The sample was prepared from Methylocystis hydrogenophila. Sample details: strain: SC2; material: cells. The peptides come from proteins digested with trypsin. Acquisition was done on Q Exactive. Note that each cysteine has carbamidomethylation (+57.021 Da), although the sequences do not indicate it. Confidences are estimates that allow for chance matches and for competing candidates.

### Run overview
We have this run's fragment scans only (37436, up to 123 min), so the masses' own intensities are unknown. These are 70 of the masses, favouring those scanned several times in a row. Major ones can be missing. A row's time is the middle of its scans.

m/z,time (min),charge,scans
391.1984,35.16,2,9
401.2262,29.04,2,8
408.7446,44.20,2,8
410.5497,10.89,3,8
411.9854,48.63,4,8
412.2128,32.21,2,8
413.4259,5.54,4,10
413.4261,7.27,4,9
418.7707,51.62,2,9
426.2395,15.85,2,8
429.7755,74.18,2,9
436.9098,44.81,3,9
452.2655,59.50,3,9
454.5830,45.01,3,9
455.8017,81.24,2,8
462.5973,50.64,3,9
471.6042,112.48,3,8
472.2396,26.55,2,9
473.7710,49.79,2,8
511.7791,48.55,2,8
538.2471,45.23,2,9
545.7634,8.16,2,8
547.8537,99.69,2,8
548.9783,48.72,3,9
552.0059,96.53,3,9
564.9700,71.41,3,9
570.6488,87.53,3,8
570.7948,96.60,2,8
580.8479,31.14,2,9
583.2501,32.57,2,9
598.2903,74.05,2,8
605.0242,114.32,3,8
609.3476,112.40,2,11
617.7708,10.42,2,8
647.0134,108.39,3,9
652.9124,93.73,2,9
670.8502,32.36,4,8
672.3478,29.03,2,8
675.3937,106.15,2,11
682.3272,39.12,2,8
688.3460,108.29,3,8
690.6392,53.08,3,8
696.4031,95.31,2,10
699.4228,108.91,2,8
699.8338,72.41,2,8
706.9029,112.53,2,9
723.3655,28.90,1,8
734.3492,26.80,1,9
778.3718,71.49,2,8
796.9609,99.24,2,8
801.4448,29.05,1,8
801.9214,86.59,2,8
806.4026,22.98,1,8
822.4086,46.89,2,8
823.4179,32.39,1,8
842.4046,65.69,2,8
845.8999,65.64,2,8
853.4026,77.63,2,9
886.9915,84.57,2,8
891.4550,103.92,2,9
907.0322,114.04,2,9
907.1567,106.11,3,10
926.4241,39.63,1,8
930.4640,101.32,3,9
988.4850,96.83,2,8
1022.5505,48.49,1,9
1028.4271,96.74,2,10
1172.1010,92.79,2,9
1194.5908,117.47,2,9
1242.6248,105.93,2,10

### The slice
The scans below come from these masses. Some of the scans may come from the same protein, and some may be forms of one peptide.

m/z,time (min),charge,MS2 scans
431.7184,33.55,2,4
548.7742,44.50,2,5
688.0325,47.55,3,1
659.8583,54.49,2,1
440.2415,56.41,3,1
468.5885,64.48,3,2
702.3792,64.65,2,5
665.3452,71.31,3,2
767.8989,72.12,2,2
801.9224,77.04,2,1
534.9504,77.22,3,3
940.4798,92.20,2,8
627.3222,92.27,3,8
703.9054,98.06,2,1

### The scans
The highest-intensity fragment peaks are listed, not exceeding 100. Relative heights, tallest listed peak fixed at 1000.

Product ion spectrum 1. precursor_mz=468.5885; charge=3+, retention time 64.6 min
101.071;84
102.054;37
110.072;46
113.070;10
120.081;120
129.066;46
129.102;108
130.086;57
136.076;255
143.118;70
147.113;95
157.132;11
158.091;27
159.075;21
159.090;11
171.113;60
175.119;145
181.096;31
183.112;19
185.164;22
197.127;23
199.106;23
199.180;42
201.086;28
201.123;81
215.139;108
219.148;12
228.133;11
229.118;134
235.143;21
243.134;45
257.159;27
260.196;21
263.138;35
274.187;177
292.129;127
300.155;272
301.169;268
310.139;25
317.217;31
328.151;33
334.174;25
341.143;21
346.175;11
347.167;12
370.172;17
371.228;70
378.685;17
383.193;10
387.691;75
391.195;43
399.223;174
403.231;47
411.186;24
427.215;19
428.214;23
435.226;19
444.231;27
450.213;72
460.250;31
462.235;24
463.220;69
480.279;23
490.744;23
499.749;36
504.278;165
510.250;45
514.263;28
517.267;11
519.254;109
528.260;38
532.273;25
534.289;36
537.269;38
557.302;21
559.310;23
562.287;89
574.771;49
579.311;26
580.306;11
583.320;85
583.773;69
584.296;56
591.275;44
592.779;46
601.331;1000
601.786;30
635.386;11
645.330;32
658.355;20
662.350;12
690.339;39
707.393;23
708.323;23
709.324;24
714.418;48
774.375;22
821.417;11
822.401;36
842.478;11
Fragment matches:
- 175.119: y1 +R
- 274.187: y2 +V
- 403.231: y3 +E
- 504.278: y4 +T
- 601.331: y5 +P
- 301.169: y5++
- 714.418: y6 +I
- 842.478: y7 +Q
- 229.118: b2 +VE
- 300.155: b3 +A
- 399.223: b4 +V
- 562.287: b5 +Y
- 158.091: y1-NH3
- 257.159: y2-NH3
- 583.320: y5-H2O
- 201.123: a2
- 371.228: a4
- 534.289: a5
- 143.118: int(AV-CO)
- 171.113: int(AV)
- 181.096: int(PT-H2O)
- 199.106: int(PT)
- 201.086: int(EA)
- 235.143: int(VY-CO)
- 263.138: int(VY)
- 292.129: int(YQ)
- 310.139: int(PTE-H2O)
- 328.151: int(PTE)
- 334.174: int(AVY)
- 391.195: int(VYQ)
- 462.235: int(AVYQ)
- 463.220: int(EAVY)
- 101.071: imm Q
- 102.054: imm E
- 136.076: imm Y
Match: VEAVYQIPTEVR
Chance of being right: 0.99
Could also be: none found
Protein: Phasin (F7D13_12305, A0ABX6EJ18, Methylocystis rosea)

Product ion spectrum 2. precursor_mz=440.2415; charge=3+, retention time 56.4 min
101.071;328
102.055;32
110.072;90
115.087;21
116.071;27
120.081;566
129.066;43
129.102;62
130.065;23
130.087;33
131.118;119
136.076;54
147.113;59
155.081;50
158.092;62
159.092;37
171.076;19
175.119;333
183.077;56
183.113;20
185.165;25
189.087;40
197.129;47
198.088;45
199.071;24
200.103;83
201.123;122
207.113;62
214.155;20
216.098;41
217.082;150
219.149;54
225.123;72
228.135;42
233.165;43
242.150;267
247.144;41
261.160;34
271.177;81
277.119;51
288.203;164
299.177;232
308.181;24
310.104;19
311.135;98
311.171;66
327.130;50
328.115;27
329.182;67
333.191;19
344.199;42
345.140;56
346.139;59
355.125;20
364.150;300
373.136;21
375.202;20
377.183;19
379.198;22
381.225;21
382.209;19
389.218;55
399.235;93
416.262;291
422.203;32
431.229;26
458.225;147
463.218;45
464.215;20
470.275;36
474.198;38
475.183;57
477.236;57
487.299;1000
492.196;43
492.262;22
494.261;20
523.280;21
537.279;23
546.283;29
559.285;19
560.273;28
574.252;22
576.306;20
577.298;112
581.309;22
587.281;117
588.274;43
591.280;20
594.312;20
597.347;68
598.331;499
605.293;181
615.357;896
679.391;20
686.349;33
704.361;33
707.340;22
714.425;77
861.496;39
Fragment matches:
- 175.119: y1 +R
- 288.203: y2 +L
- 416.262: y3 +Q
- 487.299: y4 +A
- 615.357: y5 +Q
- 308.181: y5++
- 714.425: y6 +V
- 861.496: y7 +F
- 242.150: b2 +LQ
- 329.182: b3 +S
- 458.225: b4 +E
- 605.293: b5 +F
- 704.361: b6 +V
- 158.092: y1-NH3
- 271.177: y2-NH3
- 399.235: y3-NH3
- 470.275: y4-NH3
- 598.331: y5-NH3
- 594.312: y10-H2O++
- 225.123: b2-NH3
- 311.171: b3-H2O
- 587.281: b5-H2O
- 686.349: b6-H2O
- 214.155: a2
- 577.298: a5
- 189.087: int(SE-CO)
- 198.088: int(QS-H2O)
- 199.071: int(SE-H2O)
- 200.103: int(QA)
- 216.098: int(QS)
- 217.082: int(SE)
- 219.149: int(FV-CO)
- 228.135: int(VQ)
- 247.144: int(FV)
- 277.119: int(EF)
- 327.130: int(QSE-H2O)
- 345.140: int(QSE)
- 346.139: int(SEF-H2O)
- 364.150: int(SEF)
- 375.202: int(FVQ)
- 463.218: int(SEFV)
- 101.071: imm Q
- 102.055: imm E
- 120.081: imm F
Match: LQSEFVQAQLR
Chance of being right: 0.99
Could also be: none found
Protein: Phasin (F7D13_12305, A0ABX6EJ18, Methylocystis rosea)

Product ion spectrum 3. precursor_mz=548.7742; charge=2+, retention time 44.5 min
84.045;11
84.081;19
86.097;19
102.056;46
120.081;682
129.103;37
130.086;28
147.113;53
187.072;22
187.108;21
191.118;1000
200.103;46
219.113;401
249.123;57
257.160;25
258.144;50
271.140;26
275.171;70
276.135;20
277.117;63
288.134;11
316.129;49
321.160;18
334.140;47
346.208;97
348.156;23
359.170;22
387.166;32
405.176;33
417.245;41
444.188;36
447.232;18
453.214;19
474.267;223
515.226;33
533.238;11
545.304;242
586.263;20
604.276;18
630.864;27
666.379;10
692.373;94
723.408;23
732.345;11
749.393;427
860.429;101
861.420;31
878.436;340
Fragment matches:
- 147.113: y1 +K
- 275.171: y2 +Q
- 346.208: y3 +A
- 417.245: y4 +A
- 474.267: y5 +G
- 545.304: y6 +A
- 692.373: y7 +F
- 749.393: y8 +G
- 878.436: y9 +E
- 219.113: b2 +AF
- 348.156: b3 +E
- 405.176: b4 +G
- 129.103: y1-H2O
- 130.086: y1-NH3
- 257.160: y2-H2O
- 258.144: y2-NH3
- 860.429: y9-H2O
- 387.166: b4-H2O
- 191.118: a2
- 187.072: int(EG)
- 200.103: int(AQ)
- 249.123: int(FE-CO)
- 271.140: int(AAQ)
- 276.135: int(GFA)
- 277.117: int(FE)
- 316.129: int(FEG-H2O)
- 334.140: int(FEG)
- 84.045: imm E-H2O
- 84.081: imm K-NH3
- 102.056: imm E
- 120.081: imm F
Match: AFEGFAGAAQK
Chance of being right: 0.99
Could also be: none found
Protein: Phasin (F7D13_12305, A0ABX6EJ18, Methylocystis rosea)

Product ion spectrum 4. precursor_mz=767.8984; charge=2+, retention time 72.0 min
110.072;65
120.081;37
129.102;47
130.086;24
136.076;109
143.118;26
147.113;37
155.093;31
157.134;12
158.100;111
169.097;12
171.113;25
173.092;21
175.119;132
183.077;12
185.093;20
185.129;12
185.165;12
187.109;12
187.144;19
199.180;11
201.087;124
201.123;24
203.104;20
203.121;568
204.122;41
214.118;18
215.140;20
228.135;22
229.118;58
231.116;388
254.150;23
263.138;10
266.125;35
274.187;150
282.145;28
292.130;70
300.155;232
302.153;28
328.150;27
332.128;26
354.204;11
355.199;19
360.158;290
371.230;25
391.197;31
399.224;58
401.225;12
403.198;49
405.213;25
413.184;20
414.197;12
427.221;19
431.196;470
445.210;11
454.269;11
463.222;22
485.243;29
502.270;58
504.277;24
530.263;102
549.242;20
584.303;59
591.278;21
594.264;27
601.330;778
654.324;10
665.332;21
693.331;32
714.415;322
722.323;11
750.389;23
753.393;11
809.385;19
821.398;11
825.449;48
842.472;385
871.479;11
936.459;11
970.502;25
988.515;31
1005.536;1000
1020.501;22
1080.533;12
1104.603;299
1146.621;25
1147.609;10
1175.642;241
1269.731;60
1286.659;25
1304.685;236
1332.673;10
Against scan 1, the neutral mass is about 131.04 Da heavier. Shared peaks include scan 1's y1, y2, y4, y5, y6 and y7. Moved by the same mass: that scan's b2 to 360.158 (b3 here), b3 to 431.196 (b4 here), b4 to 530.263 (b5 here), b5 to 693.331 (b6 here).
Fragment matches:
- 175.119: y1 +R
- 274.187: y2 +V
- 504.277: y4 +TE
- 601.330: y5 +P
- 714.415: y6 +I
- 842.472: y7 +Q
- 1005.536: y8 +Y
- 1104.603: y9 +V
- 1175.642: y10 +A
- 1304.685: y11 +E
- 231.116: b2 +MV
- 360.158: b3 +E
- 431.196: b4 +A
- 530.263: b5 +V
- 693.331: b6 +Y
- 584.303: y5-NH3
- 825.449: y7-NH3
- 988.515: y8-NH3
- 413.184: b4-H2O
- 203.121: a2
- 403.198: a4
- 502.270: a5
- 665.332: a6
- 143.118: int(AV-CO)
- 171.113: int(AV)
- 173.092: int(EA-CO)
- 183.077: int(EA-H2O)
- 201.087: int(EA)
- 201.123: int(VE-CO)
- 229.118: int(VE)
- 263.138: int(VY)
- 282.145: int(VEA-H2O)
- 292.130: int(YQ)
- 300.155: int(VEA)
- 328.150: int(PTE)
- 391.197: int(VYQ)
- 399.224: int(VEAV)
- 405.213: int(YQI)
- 427.221: int(PTEV)
- 463.222: int(EAVY)
- 136.076: imm Y
Match: MVEAVYQIPTEVR
Chance of being right: 0.99
Could also be: none found
Protein: Phasin (F7D13_12305, A0ABX6EJ18, Methylocystis rosea)

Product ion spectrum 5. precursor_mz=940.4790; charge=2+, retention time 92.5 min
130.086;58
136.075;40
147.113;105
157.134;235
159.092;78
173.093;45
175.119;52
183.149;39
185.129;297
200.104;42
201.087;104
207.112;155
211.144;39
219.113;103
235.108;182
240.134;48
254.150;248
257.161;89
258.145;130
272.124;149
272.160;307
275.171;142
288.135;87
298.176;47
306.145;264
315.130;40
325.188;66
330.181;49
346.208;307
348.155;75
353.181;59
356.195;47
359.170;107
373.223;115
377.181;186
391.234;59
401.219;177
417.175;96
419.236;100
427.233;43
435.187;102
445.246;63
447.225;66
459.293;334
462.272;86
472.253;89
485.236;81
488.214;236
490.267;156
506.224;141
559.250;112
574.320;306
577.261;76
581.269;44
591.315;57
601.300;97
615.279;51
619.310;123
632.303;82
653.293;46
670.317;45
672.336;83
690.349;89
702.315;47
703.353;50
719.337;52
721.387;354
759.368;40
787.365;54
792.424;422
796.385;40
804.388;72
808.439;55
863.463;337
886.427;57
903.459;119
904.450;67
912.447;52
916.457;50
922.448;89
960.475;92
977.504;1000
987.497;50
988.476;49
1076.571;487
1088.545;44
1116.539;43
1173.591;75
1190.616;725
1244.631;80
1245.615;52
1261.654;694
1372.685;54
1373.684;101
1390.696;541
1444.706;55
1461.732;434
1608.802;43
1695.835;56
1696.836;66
Fragment matches:
- 147.113: y1 +K
- 275.171: y2 +Q
- 346.208: y3 +A
- 459.293: y4 +L
- 574.320: y5 +D
- 721.387: y6 +F
- 792.424: y7 +A
- 863.463: y8 +A
- 977.504: y9 +N
- 1076.571: y10 +V
- 1190.616: y11 +N
- 1261.654: y12 +A
- 1390.696: y13 +E
- 1461.732: y14 +A
- 1608.802: y15 +F
- 1695.835: y16 +S
- 185.129: b2 +AL
- 272.160: b3 +S
- 490.267: b5 +FA
- 619.310: b6 +E
- 690.349: b7 +A
- 804.388: b8 +N
- 903.459: b9 +V
- 1088.545: b11 +NA
- 130.086: y1-NH3
- 257.161: y2-H2O
- 258.145: y2-NH3
- 960.475: y9-NH3
- 1173.591: y11-NH3
- 1244.631: y12-NH3
- 1372.685: y13-H2O
- 1444.706: y14-NH3
- 796.385: y15-NH3++
- 254.150: b3-H2O
- 401.219: b4-H2O
- 472.253: b5-H2O
- 601.300: b6-H2O
- 672.336: b7-H2O
- 787.365: b8-NH3
- 886.427: b9-NH3
- 157.134: a2
- 462.272: a5
- 591.315: a6
- 173.093: int(AE-CO)
- 200.104: int(AQ)
- 201.087: int(AE)
- 207.112: int(SF-CO)
- 219.113: int(FA)
- 235.108: int(SF)
- 272.124: int(AEA)
- 288.135: int(SFA-H2O)
- 306.145: int(SFA)
- 315.130: int(EAN)
- 348.155: int(FAE)
- 356.195: int(VNAA)
- 435.187: int(SFAE)
- 447.225: int(AFDL)
- 1696.836: y16 isotope
Match: ALSFAEANVNAAFDLAQK
Chance of being right: 0.99
Could also be: none found
Protein: Phasin (F7D13_12305, A0ABX6EJ18, Methylocystis rosea)

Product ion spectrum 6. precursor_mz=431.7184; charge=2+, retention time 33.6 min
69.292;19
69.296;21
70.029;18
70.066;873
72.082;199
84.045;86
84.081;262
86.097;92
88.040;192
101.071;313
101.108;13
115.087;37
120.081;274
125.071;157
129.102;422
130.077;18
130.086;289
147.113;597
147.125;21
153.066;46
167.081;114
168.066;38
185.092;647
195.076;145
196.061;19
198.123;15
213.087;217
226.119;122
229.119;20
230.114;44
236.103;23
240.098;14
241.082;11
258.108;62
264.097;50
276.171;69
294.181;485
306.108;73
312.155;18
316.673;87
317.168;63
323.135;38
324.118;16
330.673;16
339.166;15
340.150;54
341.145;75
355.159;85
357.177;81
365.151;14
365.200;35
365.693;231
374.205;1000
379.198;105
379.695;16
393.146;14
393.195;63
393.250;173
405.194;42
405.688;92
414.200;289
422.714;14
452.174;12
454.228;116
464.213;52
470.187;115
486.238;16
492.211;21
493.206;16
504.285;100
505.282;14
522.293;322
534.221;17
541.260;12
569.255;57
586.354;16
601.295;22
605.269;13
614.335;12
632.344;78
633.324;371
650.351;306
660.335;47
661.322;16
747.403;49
Fragment matches:
- 147.113: y1 +K
- 294.181: y2 +F
- 393.250: y3 +V
- 522.293: y4 +E
- 650.351: y5 +Q
- 747.403: y6 +P
- 374.205: y6++
- 213.087: b2 +DP
- 341.145: b3 +Q
- 470.187: b4 +E
- 569.255: b5 +V
- 129.102: y1-H2O
- 130.086: y1-NH3
- 276.171: y2-H2O
- 504.285: y4-H2O
- 632.344: y5-H2O
- 633.324: y5-NH3
- 316.673: y5-H2O++
- 317.168: y5-NH3++
- 365.200: y6-H2O++
- 365.693: y6-NH3++
- 195.076: b2-H2O
- 323.135: b3-H2O
- 324.118: b3-NH3
- 452.174: b4-H2O
- 88.040: a1
- 185.092: a2
- 541.260: a5
- 422.714: parent-H2O++
- 198.123: int(PQ-CO)
- 226.119: int(PQ)
- 229.119: int(EV)
- 230.114: int(QE-CO)
- 240.098: int(QE-H2O)
- 258.108: int(QE)
- 339.166: int(QEV-H2O)
- 355.159: int(PQE)
- 357.177: int(QEV)
- 454.228: int(PQEV)
- 601.295: int(PQEVF)
- 70.066: imm P
- 72.082: imm V
- 84.045: imm E-H2O
- 84.081: imm K-NH3
- 101.071: imm Q
- 101.108: imm K
- 120.081: imm F
Match: DPQEVFK
Chance of being right: 0.99
Could also be: none found
Protein: Phasin (F7D13_12305, A0ABX6EJ18, Methylocystis rosea)

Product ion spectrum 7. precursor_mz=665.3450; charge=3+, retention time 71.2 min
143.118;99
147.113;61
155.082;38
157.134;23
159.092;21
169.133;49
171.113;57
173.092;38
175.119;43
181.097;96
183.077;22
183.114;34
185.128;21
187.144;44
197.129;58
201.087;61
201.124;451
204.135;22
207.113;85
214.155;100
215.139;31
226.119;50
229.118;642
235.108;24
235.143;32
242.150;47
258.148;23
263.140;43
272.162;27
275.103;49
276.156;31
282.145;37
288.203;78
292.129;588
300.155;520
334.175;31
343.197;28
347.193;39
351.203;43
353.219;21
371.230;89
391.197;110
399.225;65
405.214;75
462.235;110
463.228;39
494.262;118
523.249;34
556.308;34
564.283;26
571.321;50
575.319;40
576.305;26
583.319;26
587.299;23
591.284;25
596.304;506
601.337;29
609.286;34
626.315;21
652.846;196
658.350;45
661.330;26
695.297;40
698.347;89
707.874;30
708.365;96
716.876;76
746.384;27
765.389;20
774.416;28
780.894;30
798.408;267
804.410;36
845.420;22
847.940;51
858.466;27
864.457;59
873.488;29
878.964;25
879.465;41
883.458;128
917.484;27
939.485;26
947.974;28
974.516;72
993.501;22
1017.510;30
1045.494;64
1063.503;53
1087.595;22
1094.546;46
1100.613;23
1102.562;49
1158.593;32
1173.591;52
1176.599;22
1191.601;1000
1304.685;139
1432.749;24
Relative to scan 1, this peptide measures about 590.27 Da heavier. The peaks in common include that scan's b2, b3 and b4. Shifted by that mass: that scan's y1 to 765.389 (y6 here), y2 to 864.457 (y7 here), y3 to 993.501 (y8 here), y4 to 1094.546 (y9 here), y5 to 1191.601 (y10 here).
Fragment matches:
- 147.113: y1 +K
- 276.156: y2 +E
- 347.193: y3 +A
- 494.262: y4 +F
- 609.286: y5 +D
- 765.389: y6 +R
- 864.457: y7 +V
- 993.501: y8 +E
- 1094.546: y9 +T
- 1191.601: y10 +P
- 596.304: y10++
- 1304.685: y11 +I
- 652.846: y11++
- 1432.749: y12 +Q
- 716.876: y12++
- 798.408: y13++ +Y
- 847.940: y14++ +V
- 883.458: y15++ +A
- 947.974: y16++ +E
- 229.118: b2 +VE
- 300.155: b3 +A
- 399.225: b4 +V
- 258.148: y2-H2O
- 591.284: y5-H2O
- 1173.591: y10-H2O
- 587.299: y10-H2O++
- 707.874: y12-H2O++
- 708.365: y12-NH3++
- 282.145: b3-H2O
- 201.124: a2
- 272.162: a3
- 371.230: a4
- 143.118: int(AV-CO)
- 171.113: int(AV)
- 173.092: int(EA-CO)
- 183.077: int(EA-H2O)
- 201.087: int(EA)
- 214.155: int(QI-CO)
- 235.143: int(VY-CO)
- 242.150: int(QI)
- 263.140: int(VY)
- 292.129: int(YQ)
- 334.175: int(AVY)
- 391.197: int(VYQ)
- 405.214: int(YQI)
- 462.235: int(AVYQ)
- 583.319: int(PTEVR)
- 698.347: int(PTEVRD)
Match: VEAVYQIPTEVRDFAEK
Chance of being right: 0.99
Could also be: none found
Protein: Phasin (F7D13_12305, A0ABX6EJ18, Methylocystis rosea)

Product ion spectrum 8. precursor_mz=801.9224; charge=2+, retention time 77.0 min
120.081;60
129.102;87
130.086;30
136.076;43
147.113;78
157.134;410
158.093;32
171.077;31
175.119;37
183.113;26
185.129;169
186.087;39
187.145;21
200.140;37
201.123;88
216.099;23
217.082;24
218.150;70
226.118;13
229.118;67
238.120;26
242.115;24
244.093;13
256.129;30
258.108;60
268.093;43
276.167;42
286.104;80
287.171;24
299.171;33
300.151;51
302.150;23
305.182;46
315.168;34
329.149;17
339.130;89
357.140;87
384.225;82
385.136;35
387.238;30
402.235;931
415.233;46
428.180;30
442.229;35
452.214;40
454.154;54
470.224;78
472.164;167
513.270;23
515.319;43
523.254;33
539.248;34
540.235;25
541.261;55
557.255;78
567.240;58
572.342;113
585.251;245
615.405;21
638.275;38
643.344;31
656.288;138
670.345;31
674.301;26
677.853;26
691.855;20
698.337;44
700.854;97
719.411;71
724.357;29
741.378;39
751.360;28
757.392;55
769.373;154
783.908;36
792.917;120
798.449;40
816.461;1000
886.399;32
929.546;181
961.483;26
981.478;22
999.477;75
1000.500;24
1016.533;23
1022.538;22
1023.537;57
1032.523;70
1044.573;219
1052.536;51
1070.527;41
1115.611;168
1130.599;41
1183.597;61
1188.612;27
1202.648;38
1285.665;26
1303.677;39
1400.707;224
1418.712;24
Fragment matches:
- 147.113: y1 +K
- 218.150: y2 +A
- 305.182: y3 +S
- 402.235: y4 +P
- 515.319: y5 +L
- 572.342: y6 +G
- 719.411: y7 +F
- 816.461: y8 +P
- 929.546: y9 +I
- 1044.573: y10 +D
- 1115.611: y11 +A
- 1202.648: y12 +S
- 1418.712: y14 +DT
- 185.129: b2 +AL
- 674.301: b7
- 129.102: y1-H2O
- 130.086: y1-NH3
- 200.140: y2-H2O
- 201.123: y2-NH3
- 287.171: y3-H2O
- 384.225: y4-H2O
- 798.449: y8-H2O
- 643.344: y13-H2O++
- 1400.707: y14-H2O
- 700.854: y14-H2O++
- 757.392: y15-H2O++
- 470.224: b5-H2O
- 541.261: b6-H2O
- 656.288: b7-H2O
- 769.373: b8-H2O
- 1183.597: b12-H2O
- 157.134: a2
- 792.917: parent-H2O++
- 217.082: int(DT)
- 229.118: int(LD)
- 238.120: int(PSA-H2O)
- 256.129: int(PSA)
- 302.150: int(PFG)
- 415.233: int(IPFG)
- 120.081: imm F
Match: ALDTSADIPFGLPSAK
Chance of being right: 0.99
Could also be: none found
Protein: Phasin (F7D13_12305, A0ABX6EJ18, Methylocystis rosea)

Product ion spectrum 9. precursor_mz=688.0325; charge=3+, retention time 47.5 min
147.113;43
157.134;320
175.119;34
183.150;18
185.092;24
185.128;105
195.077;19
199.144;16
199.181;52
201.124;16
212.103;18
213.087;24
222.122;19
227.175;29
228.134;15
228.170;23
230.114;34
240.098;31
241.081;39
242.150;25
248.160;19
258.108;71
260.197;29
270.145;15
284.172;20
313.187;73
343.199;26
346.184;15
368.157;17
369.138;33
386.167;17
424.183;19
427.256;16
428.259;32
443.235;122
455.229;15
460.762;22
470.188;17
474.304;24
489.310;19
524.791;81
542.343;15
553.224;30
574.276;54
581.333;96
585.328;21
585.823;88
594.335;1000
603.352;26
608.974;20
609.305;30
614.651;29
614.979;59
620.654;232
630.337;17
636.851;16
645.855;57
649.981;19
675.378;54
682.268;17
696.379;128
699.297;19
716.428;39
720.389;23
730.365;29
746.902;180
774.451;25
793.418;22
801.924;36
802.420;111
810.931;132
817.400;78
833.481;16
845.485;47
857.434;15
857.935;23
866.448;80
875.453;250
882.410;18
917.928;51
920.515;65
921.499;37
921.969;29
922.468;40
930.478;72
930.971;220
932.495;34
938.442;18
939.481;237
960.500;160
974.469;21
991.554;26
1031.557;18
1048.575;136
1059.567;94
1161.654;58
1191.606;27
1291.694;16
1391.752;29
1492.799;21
Fragment matches:
- 147.113: y1 +K
- 248.160: y2 +T
- 833.481: y7
- 920.515: y8 +S
- 460.762: y8++
- 991.554: y9 +A
- 1048.575: y10 +G
- 524.791: y10++
- 1161.654: y11 +L
- 581.333: y11++
- 645.855: y12++ +E
- 1391.752: y13 +T
- 696.379: y13++
- 1492.799: y14 +T
- 746.902: y14++
- 810.931: y15++ +Q
- 875.453: y16++ +E
- 939.481: y17++ +Q
- 185.128: b2 +AI
- 313.187: b3 +Q
- 857.434: b16++
- 1031.557: y10-NH3
- 636.851: y12-H2O++
- 801.924: y15-H2O++
- 802.420: y15-NH3++
- 866.448: y16-H2O++
- 930.478: y17-H2O++
- 930.971: y17-NH3++
- 157.134: a2
- 201.124: int(SL)
- 212.103: int(QT-H2O)
- 230.114: int(QT)
- 240.098: int(QE-H2O)
- 242.150: int(IQ)
- 258.108: int(QE)
- 368.157: int(QEQ-H2O)
- 386.167: int(QEQ)
- 857.935: b16++ isotope
Match: AIQEQTTELGASLQRSTTK
Chance of being right: 0.99
Could also be: none found
Protein: a variant or close relative of Phasin (F7D13_12305, A0ABX6EJ18, Methylocystis rosea)

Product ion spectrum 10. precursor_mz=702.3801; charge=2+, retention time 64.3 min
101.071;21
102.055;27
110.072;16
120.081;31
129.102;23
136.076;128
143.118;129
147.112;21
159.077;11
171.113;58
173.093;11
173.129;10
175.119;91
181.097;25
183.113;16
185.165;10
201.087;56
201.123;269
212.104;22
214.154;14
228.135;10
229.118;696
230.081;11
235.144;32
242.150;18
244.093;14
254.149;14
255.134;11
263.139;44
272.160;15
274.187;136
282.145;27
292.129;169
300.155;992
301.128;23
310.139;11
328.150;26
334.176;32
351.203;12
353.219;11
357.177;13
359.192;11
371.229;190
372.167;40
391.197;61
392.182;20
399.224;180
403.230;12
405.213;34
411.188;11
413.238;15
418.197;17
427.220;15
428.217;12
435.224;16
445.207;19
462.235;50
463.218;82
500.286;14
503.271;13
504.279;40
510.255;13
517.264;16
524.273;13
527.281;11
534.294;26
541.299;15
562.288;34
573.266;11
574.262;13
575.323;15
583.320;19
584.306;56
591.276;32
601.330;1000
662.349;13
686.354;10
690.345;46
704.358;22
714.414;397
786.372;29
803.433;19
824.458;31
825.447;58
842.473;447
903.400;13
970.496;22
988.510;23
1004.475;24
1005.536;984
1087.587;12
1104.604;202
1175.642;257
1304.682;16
Same neutral mass as scan 1, at another charge and at about the same time. Shared peaks include scan 1's b5, y1, y2, y3, y4, y5, y6 and y7.
Fragment matches:
- 175.119: y1 +R
- 274.187: y2 +V
- 403.230: y3 +E
- 504.279: y4 +T
- 601.330: y5 +P
- 714.414: y6 +I
- 842.473: y7 +Q
- 1005.536: y8 +Y
- 503.271: y8++
- 1104.604: y9 +V
- 1175.642: y10 +A
- 1304.682: y11 +E
- 229.118: b2 +VE
- 300.155: b3 +A
- 399.224: b4 +V
- 562.288: b5 +Y
- 690.345: b6 +Q
- 803.433: b7 +I
- 583.320: y5-H2O
- 584.306: y5-NH3
- 824.458: y7-H2O
- 825.447: y7-NH3
- 988.510: y8-NH3
- 1087.587: y9-NH3
- 282.145: b3-H2O
- 201.123: a2
- 272.160: a3
- 371.229: a4
- 534.294: a5
- 662.349: a6
- 143.118: int(AV-CO)
- 171.113: int(AV)
- 173.093: int(EA-CO)
- 201.087: int(EA)
- 214.154: int(QI-CO)
- 235.144: int(VY-CO)
- 242.150: int(QI)
- 263.139: int(VY)
- 292.129: int(YQ)
- 310.139: int(PTE-H2O)
- 328.150: int(PTE)
- 334.176: int(AVY)
- 391.197: int(VYQ)
- 405.213: int(YQI)
- 427.220: int(PTEV)
- 462.235: int(AVYQ)
- 463.218: int(EAVY)
- 101.071: imm Q
- 102.055: imm E
- 136.076: imm Y
Match: VEAVYQIPTEVR
Chance of being right: 0.99
Could also be: none found
Protein: Phasin (F7D13_12305, A0ABX6EJ18, Methylocystis rosea)

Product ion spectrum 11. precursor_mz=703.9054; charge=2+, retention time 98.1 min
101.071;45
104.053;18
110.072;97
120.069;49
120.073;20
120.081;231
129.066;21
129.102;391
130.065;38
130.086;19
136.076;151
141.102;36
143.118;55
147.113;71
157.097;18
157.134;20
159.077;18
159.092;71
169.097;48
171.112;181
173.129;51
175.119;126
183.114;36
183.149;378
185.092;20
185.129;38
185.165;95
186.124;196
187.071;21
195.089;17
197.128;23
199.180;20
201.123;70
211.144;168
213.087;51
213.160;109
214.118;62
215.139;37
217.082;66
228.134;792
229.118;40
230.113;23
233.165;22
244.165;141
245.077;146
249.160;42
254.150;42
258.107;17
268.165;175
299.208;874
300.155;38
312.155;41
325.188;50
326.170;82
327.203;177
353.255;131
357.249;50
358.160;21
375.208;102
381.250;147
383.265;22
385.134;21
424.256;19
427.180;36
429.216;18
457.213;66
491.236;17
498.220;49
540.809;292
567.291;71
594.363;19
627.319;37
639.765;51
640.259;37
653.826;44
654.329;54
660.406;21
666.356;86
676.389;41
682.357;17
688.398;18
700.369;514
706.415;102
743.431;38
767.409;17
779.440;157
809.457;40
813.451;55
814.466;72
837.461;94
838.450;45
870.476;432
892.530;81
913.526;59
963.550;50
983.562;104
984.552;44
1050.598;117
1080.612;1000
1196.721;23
Fragment matches:
- 147.113: y1 +K
- 244.165: y2 +P
- 375.208: y3 +M
- 700.369: y6 +PLD
- 813.451: y7 +L
- 870.476: y8 +G
- 983.562: y9 +I
- 1080.612: y10 +P
- 540.809: y10++
- 171.112: b2 +IG
- 228.134: b3 +G
- 327.203: b4 +V
- 424.256: b5 +P
- 594.363: b7 +IG
- 129.102: y1-H2O
- 130.086: y1-NH3
- 682.357: y6-H2O
- 143.118: a2
- 299.208: a4
- 214.118: int(GGV)
- 254.150: int(GVP)
- 268.165: int(PIG)
- 326.170: int(PLD)
- 381.250: int(PIGL)
- 457.213: int(PLDM)
- 104.053: imm M
Match: IGGVPIGLPLDMPK
Chance of being right: 0.99
Could also be: none found
Protein: hydrogenase (acceptor) (EHO51_17465, A0A3G8MB00, Methylocystis rosea)

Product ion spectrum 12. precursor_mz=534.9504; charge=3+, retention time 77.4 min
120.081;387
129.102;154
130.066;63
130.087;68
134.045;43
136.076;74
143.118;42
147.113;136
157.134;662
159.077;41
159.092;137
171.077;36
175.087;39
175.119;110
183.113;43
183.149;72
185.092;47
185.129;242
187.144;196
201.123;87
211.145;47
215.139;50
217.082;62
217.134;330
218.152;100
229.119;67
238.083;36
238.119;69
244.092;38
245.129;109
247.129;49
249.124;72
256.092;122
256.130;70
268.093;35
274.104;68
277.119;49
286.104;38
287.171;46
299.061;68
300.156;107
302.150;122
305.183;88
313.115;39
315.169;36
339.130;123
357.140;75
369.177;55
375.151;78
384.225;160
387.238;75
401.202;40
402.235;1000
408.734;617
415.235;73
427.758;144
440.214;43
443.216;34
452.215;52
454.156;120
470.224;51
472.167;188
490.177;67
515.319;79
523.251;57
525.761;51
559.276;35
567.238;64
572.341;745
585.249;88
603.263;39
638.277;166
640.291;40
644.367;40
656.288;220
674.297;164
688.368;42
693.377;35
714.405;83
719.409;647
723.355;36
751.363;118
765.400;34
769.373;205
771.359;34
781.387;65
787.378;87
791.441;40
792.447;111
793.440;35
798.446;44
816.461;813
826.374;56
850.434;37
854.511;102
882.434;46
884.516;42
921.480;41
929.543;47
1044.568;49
The same neutral mass as scan 8, at another charge and at about the same time. Shared peaks include scan 8's y3, y4, y5, y6, y7, y8, y9 and y10.
Fragment matches:
- 147.113: y1 +K
- 218.152: y2 +A
- 305.183: y3 +S
- 402.235: y4 +P
- 515.319: y5 +L
- 572.341: y6 +G
- 719.409: y7 +F
- 816.461: y8 +P
- 408.734: y8++
- 929.543: y9 +I
- 1044.568: y10 +D
- 185.129: b2 +AL
- 300.156: b3 +D
- 401.202: b4 +T
- 559.276: b6 +SA
- 674.297: b7 +D
- 787.378: b8 +I
- 129.102: y1-H2O
- 130.087: y1-NH3
- 201.123: y2-NH3
- 287.171: y3-H2O
- 384.225: y4-H2O
- 798.446: y8-H2O
- 470.224: b5-H2O
- 656.288: b7-H2O
- 769.373: b8-H2O
- 157.134: a2
- 159.077: int(SA)
- 183.149: int(IP-CO)
- 185.092: int(PS)
- 211.145: int(IP)
- 217.082: int(DT)
- 217.134: int(PF-CO)
- 229.119: int(LD)
- 238.119: int(PSA-H2O)
- 245.129: int(PF)
- 256.092: int(SAD-H2O)
- 256.130: int(PSA)
- 274.104: int(SAD)
- 302.150: int(PFG)
- 375.151: int(DTSA)
- 415.235: int(IPFG)
- 120.081: imm F
Match: ALDTSADIPFGLPSAK
Chance of being right: 0.99
Could also be: none found
Protein: Phasin (F7D13_12305, A0ABX6EJ18, Methylocystis rosea)

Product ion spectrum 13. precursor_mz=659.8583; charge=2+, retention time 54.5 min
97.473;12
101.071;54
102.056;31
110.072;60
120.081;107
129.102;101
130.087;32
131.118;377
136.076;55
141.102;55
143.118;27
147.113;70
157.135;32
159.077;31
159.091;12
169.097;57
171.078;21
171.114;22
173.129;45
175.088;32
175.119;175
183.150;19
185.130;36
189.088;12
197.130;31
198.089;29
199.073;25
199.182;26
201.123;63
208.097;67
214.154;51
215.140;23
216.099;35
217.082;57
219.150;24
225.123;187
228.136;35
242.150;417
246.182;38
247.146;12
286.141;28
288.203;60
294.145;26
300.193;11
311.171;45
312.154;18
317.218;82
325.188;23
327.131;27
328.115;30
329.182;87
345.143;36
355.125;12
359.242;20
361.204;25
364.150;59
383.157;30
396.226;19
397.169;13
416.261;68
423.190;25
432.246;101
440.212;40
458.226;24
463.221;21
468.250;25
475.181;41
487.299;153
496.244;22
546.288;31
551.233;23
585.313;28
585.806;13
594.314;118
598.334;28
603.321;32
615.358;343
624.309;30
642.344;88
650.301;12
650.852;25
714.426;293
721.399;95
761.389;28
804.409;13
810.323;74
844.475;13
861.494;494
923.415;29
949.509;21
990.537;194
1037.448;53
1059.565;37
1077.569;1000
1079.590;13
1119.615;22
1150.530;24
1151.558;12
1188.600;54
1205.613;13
The same neutral mass as scan 2, in a different charge state, but 2 min earlier. The peaks in common include scan 2's b4, y1, y2, y3, y4, y5, y6 and y7.
Fragment matches:
- 175.119: y1 +R
- 288.203: y2 +L
- 416.261: y3 +Q
- 487.299: y4 +A
- 615.358: y5 +Q
- 714.426: y6 +V
- 861.494: y7 +F
- 990.537: y8 +E
- 1077.569: y9 +S
- 603.321: y10++ +Q
- 242.150: b2 +LQ
- 329.182: b3 +S
- 458.226: b4 +E
- 598.334: y5-NH3
- 844.475: y7-NH3
- 1059.565: y9-H2O
- 1188.600: y10-NH3
- 594.314: y10-H2O++
- 225.123: b2-NH3
- 311.171: b3-H2O
- 312.154: b3-NH3
- 440.212: b4-H2O
- 214.154: a2
- 650.852: parent-H2O++
- 189.088: int(SE-CO)
- 198.089: int(QS-H2O)
- 199.073: int(SE-H2O)
- 216.099: int(QS)
- 217.082: int(SE)
- 219.150: int(FV-CO)
- 228.136: int(VQ)
- 247.146: int(FV)
- 327.131: int(QSE-H2O)
- 345.143: int(QSE)
- 364.150: int(SEF)
- 463.221: int(SEFV)
- 101.071: imm Q
- 102.056: imm E
- 120.081: imm F
Match: LQSEFVQAQLR
Chance of being right: 0.99
Could also be: none found
Protein: Phasin (F7D13_12305, A0ABX6EJ18, Methylocystis rosea)

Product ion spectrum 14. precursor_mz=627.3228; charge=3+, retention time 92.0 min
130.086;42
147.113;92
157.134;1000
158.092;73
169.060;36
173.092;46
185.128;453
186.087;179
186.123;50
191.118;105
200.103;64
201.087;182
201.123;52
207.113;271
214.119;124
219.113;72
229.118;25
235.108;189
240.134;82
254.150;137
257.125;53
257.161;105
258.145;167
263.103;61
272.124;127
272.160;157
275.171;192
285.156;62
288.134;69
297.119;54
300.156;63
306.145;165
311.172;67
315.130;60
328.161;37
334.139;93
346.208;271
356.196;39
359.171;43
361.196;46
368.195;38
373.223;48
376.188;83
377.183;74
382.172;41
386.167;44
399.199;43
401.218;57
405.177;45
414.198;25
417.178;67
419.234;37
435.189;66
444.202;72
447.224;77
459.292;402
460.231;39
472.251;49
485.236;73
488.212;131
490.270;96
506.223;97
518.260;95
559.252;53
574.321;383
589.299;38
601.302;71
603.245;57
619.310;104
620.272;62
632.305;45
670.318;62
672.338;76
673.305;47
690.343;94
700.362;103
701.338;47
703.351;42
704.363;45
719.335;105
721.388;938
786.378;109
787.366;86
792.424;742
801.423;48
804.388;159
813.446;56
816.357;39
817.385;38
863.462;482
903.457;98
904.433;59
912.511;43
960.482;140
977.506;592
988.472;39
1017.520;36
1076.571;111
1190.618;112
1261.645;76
Same neutral mass as scan 5, in a different charge state and at about the same time. The peaks in common include that scan's y5, y6, y7, y8, y9, y10, y11 and y12.
Fragment matches:
- 147.113: y1 +K
- 275.171: y2 +Q
- 346.208: y3 +A
- 459.292: y4 +L
- 574.321: y5 +D
- 721.388: y6 +F
- 361.196: y6++
- 792.424: y7 +A
- 863.462: y8 +A
- 977.506: y9 +N
- 1076.571: y10 +V
- 1190.618: y11 +N
- 1261.645: y12 +A
- 185.128: b2 +AL
- 272.160: b3 +S
- 490.270: b5 +FA
- 619.310: b6 +E
- 690.343: b7 +A
- 804.388: b8 +N
- 903.457: b9 +V
- 130.086: y1-NH3
- 257.161: y2-H2O
- 258.145: y2-NH3
- 704.363: y6-NH3
- 960.482: y9-NH3
- 254.150: b3-H2O
- 401.218: b4-H2O
- 472.251: b5-H2O
- 601.302: b6-H2O
- 672.338: b7-H2O
- 786.378: b8-H2O
- 787.366: b8-NH3
- 157.134: a2
- 158.092: int(AN-CO)
- 173.092: int(AE-CO)
- 186.087: int(AN)
- 186.123: int(NV-CO)
- 191.118: int(FA-CO)
- 200.103: int(AQ)
- 201.087: int(AE)
- 201.123: int(LS)
- 207.113: int(SF-CO)
- 214.119: int(NV)
- 219.113: int(FA)
- 229.118: int(DL)
- 235.108: int(SF)
- 257.125: int(NAA)
- 263.103: int(FD)
- 272.124: int(AEA)
- 285.156: int(ANV)
- 288.134: int(SFA-H2O)
- 297.119: int(EAN-H2O)
- 300.156: int(DLA)
- 306.145: int(SFA)
- 315.130: int(EAN)
- 328.161: int(NVN)
- 334.139: int(AFD)
- 356.196: int(VNAA)
- 376.188: int(FDL)
- 386.167: int(AEAN)
- 399.199: int(ANVN)
- 405.177: int(AAFD)
- 414.198: int(EANV)
- 435.189: int(SFAE)
- 447.224: int(AFDL)
Match: ALSFAEANVNAAFDLAQK
Chance of being right: 0.99
Could also be: none found
Protein: Phasin (F7D13_12305, A0ABX6EJ18, Methylocystis rosea)

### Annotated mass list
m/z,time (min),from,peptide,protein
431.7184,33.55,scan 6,DPQEVFK,Phasin (A0ABX6EJ18)
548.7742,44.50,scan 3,AFEGFAGAAQK,Phasin (A0ABX6EJ18)
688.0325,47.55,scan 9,AIQEQTTELGASLQRSTTK,a variant or close relative of Phasin (A0ABX6EJ18)
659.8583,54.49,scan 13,LQSEFVQAQLR,Phasin (A0ABX6EJ18)
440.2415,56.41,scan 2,LQSEFVQAQLR,Phasin (A0ABX6EJ18)
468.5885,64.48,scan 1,VEAVYQIPTEVR,Phasin (A0ABX6EJ18)
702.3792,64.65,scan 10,VEAVYQIPTEVR,Phasin (A0ABX6EJ18)
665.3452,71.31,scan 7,VEAVYQIPTEVRDFAEK,Phasin (A0ABX6EJ18)
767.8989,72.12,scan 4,MVEAVYQIPTEVR,Phasin (A0ABX6EJ18)
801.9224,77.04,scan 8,ALDTSADIPFGLPSAK,Phasin (A0ABX6EJ18)
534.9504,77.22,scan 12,ALDTSADIPFGLPSAK,Phasin (A0ABX6EJ18)
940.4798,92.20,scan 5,ALSFAEANVNAAFDLAQK,Phasin (A0ABX6EJ18)
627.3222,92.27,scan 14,ALSFAEANVNAAFDLAQK,Phasin (A0ABX6EJ18)
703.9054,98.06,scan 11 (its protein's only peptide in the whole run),IGGVPIGLPLDMPK,hydrogenase (acceptor) (A0A3G8MB00) (rests on one peptide)

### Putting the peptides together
- Scans 1, 2, 3, 4, 5, 6, 7, 8, 9, 10, 12, 13 and 14: 9 peptides of Phasin (F7D13_12305, A0ABX6EJ18, Methylocystis rosea) or of its close relatives.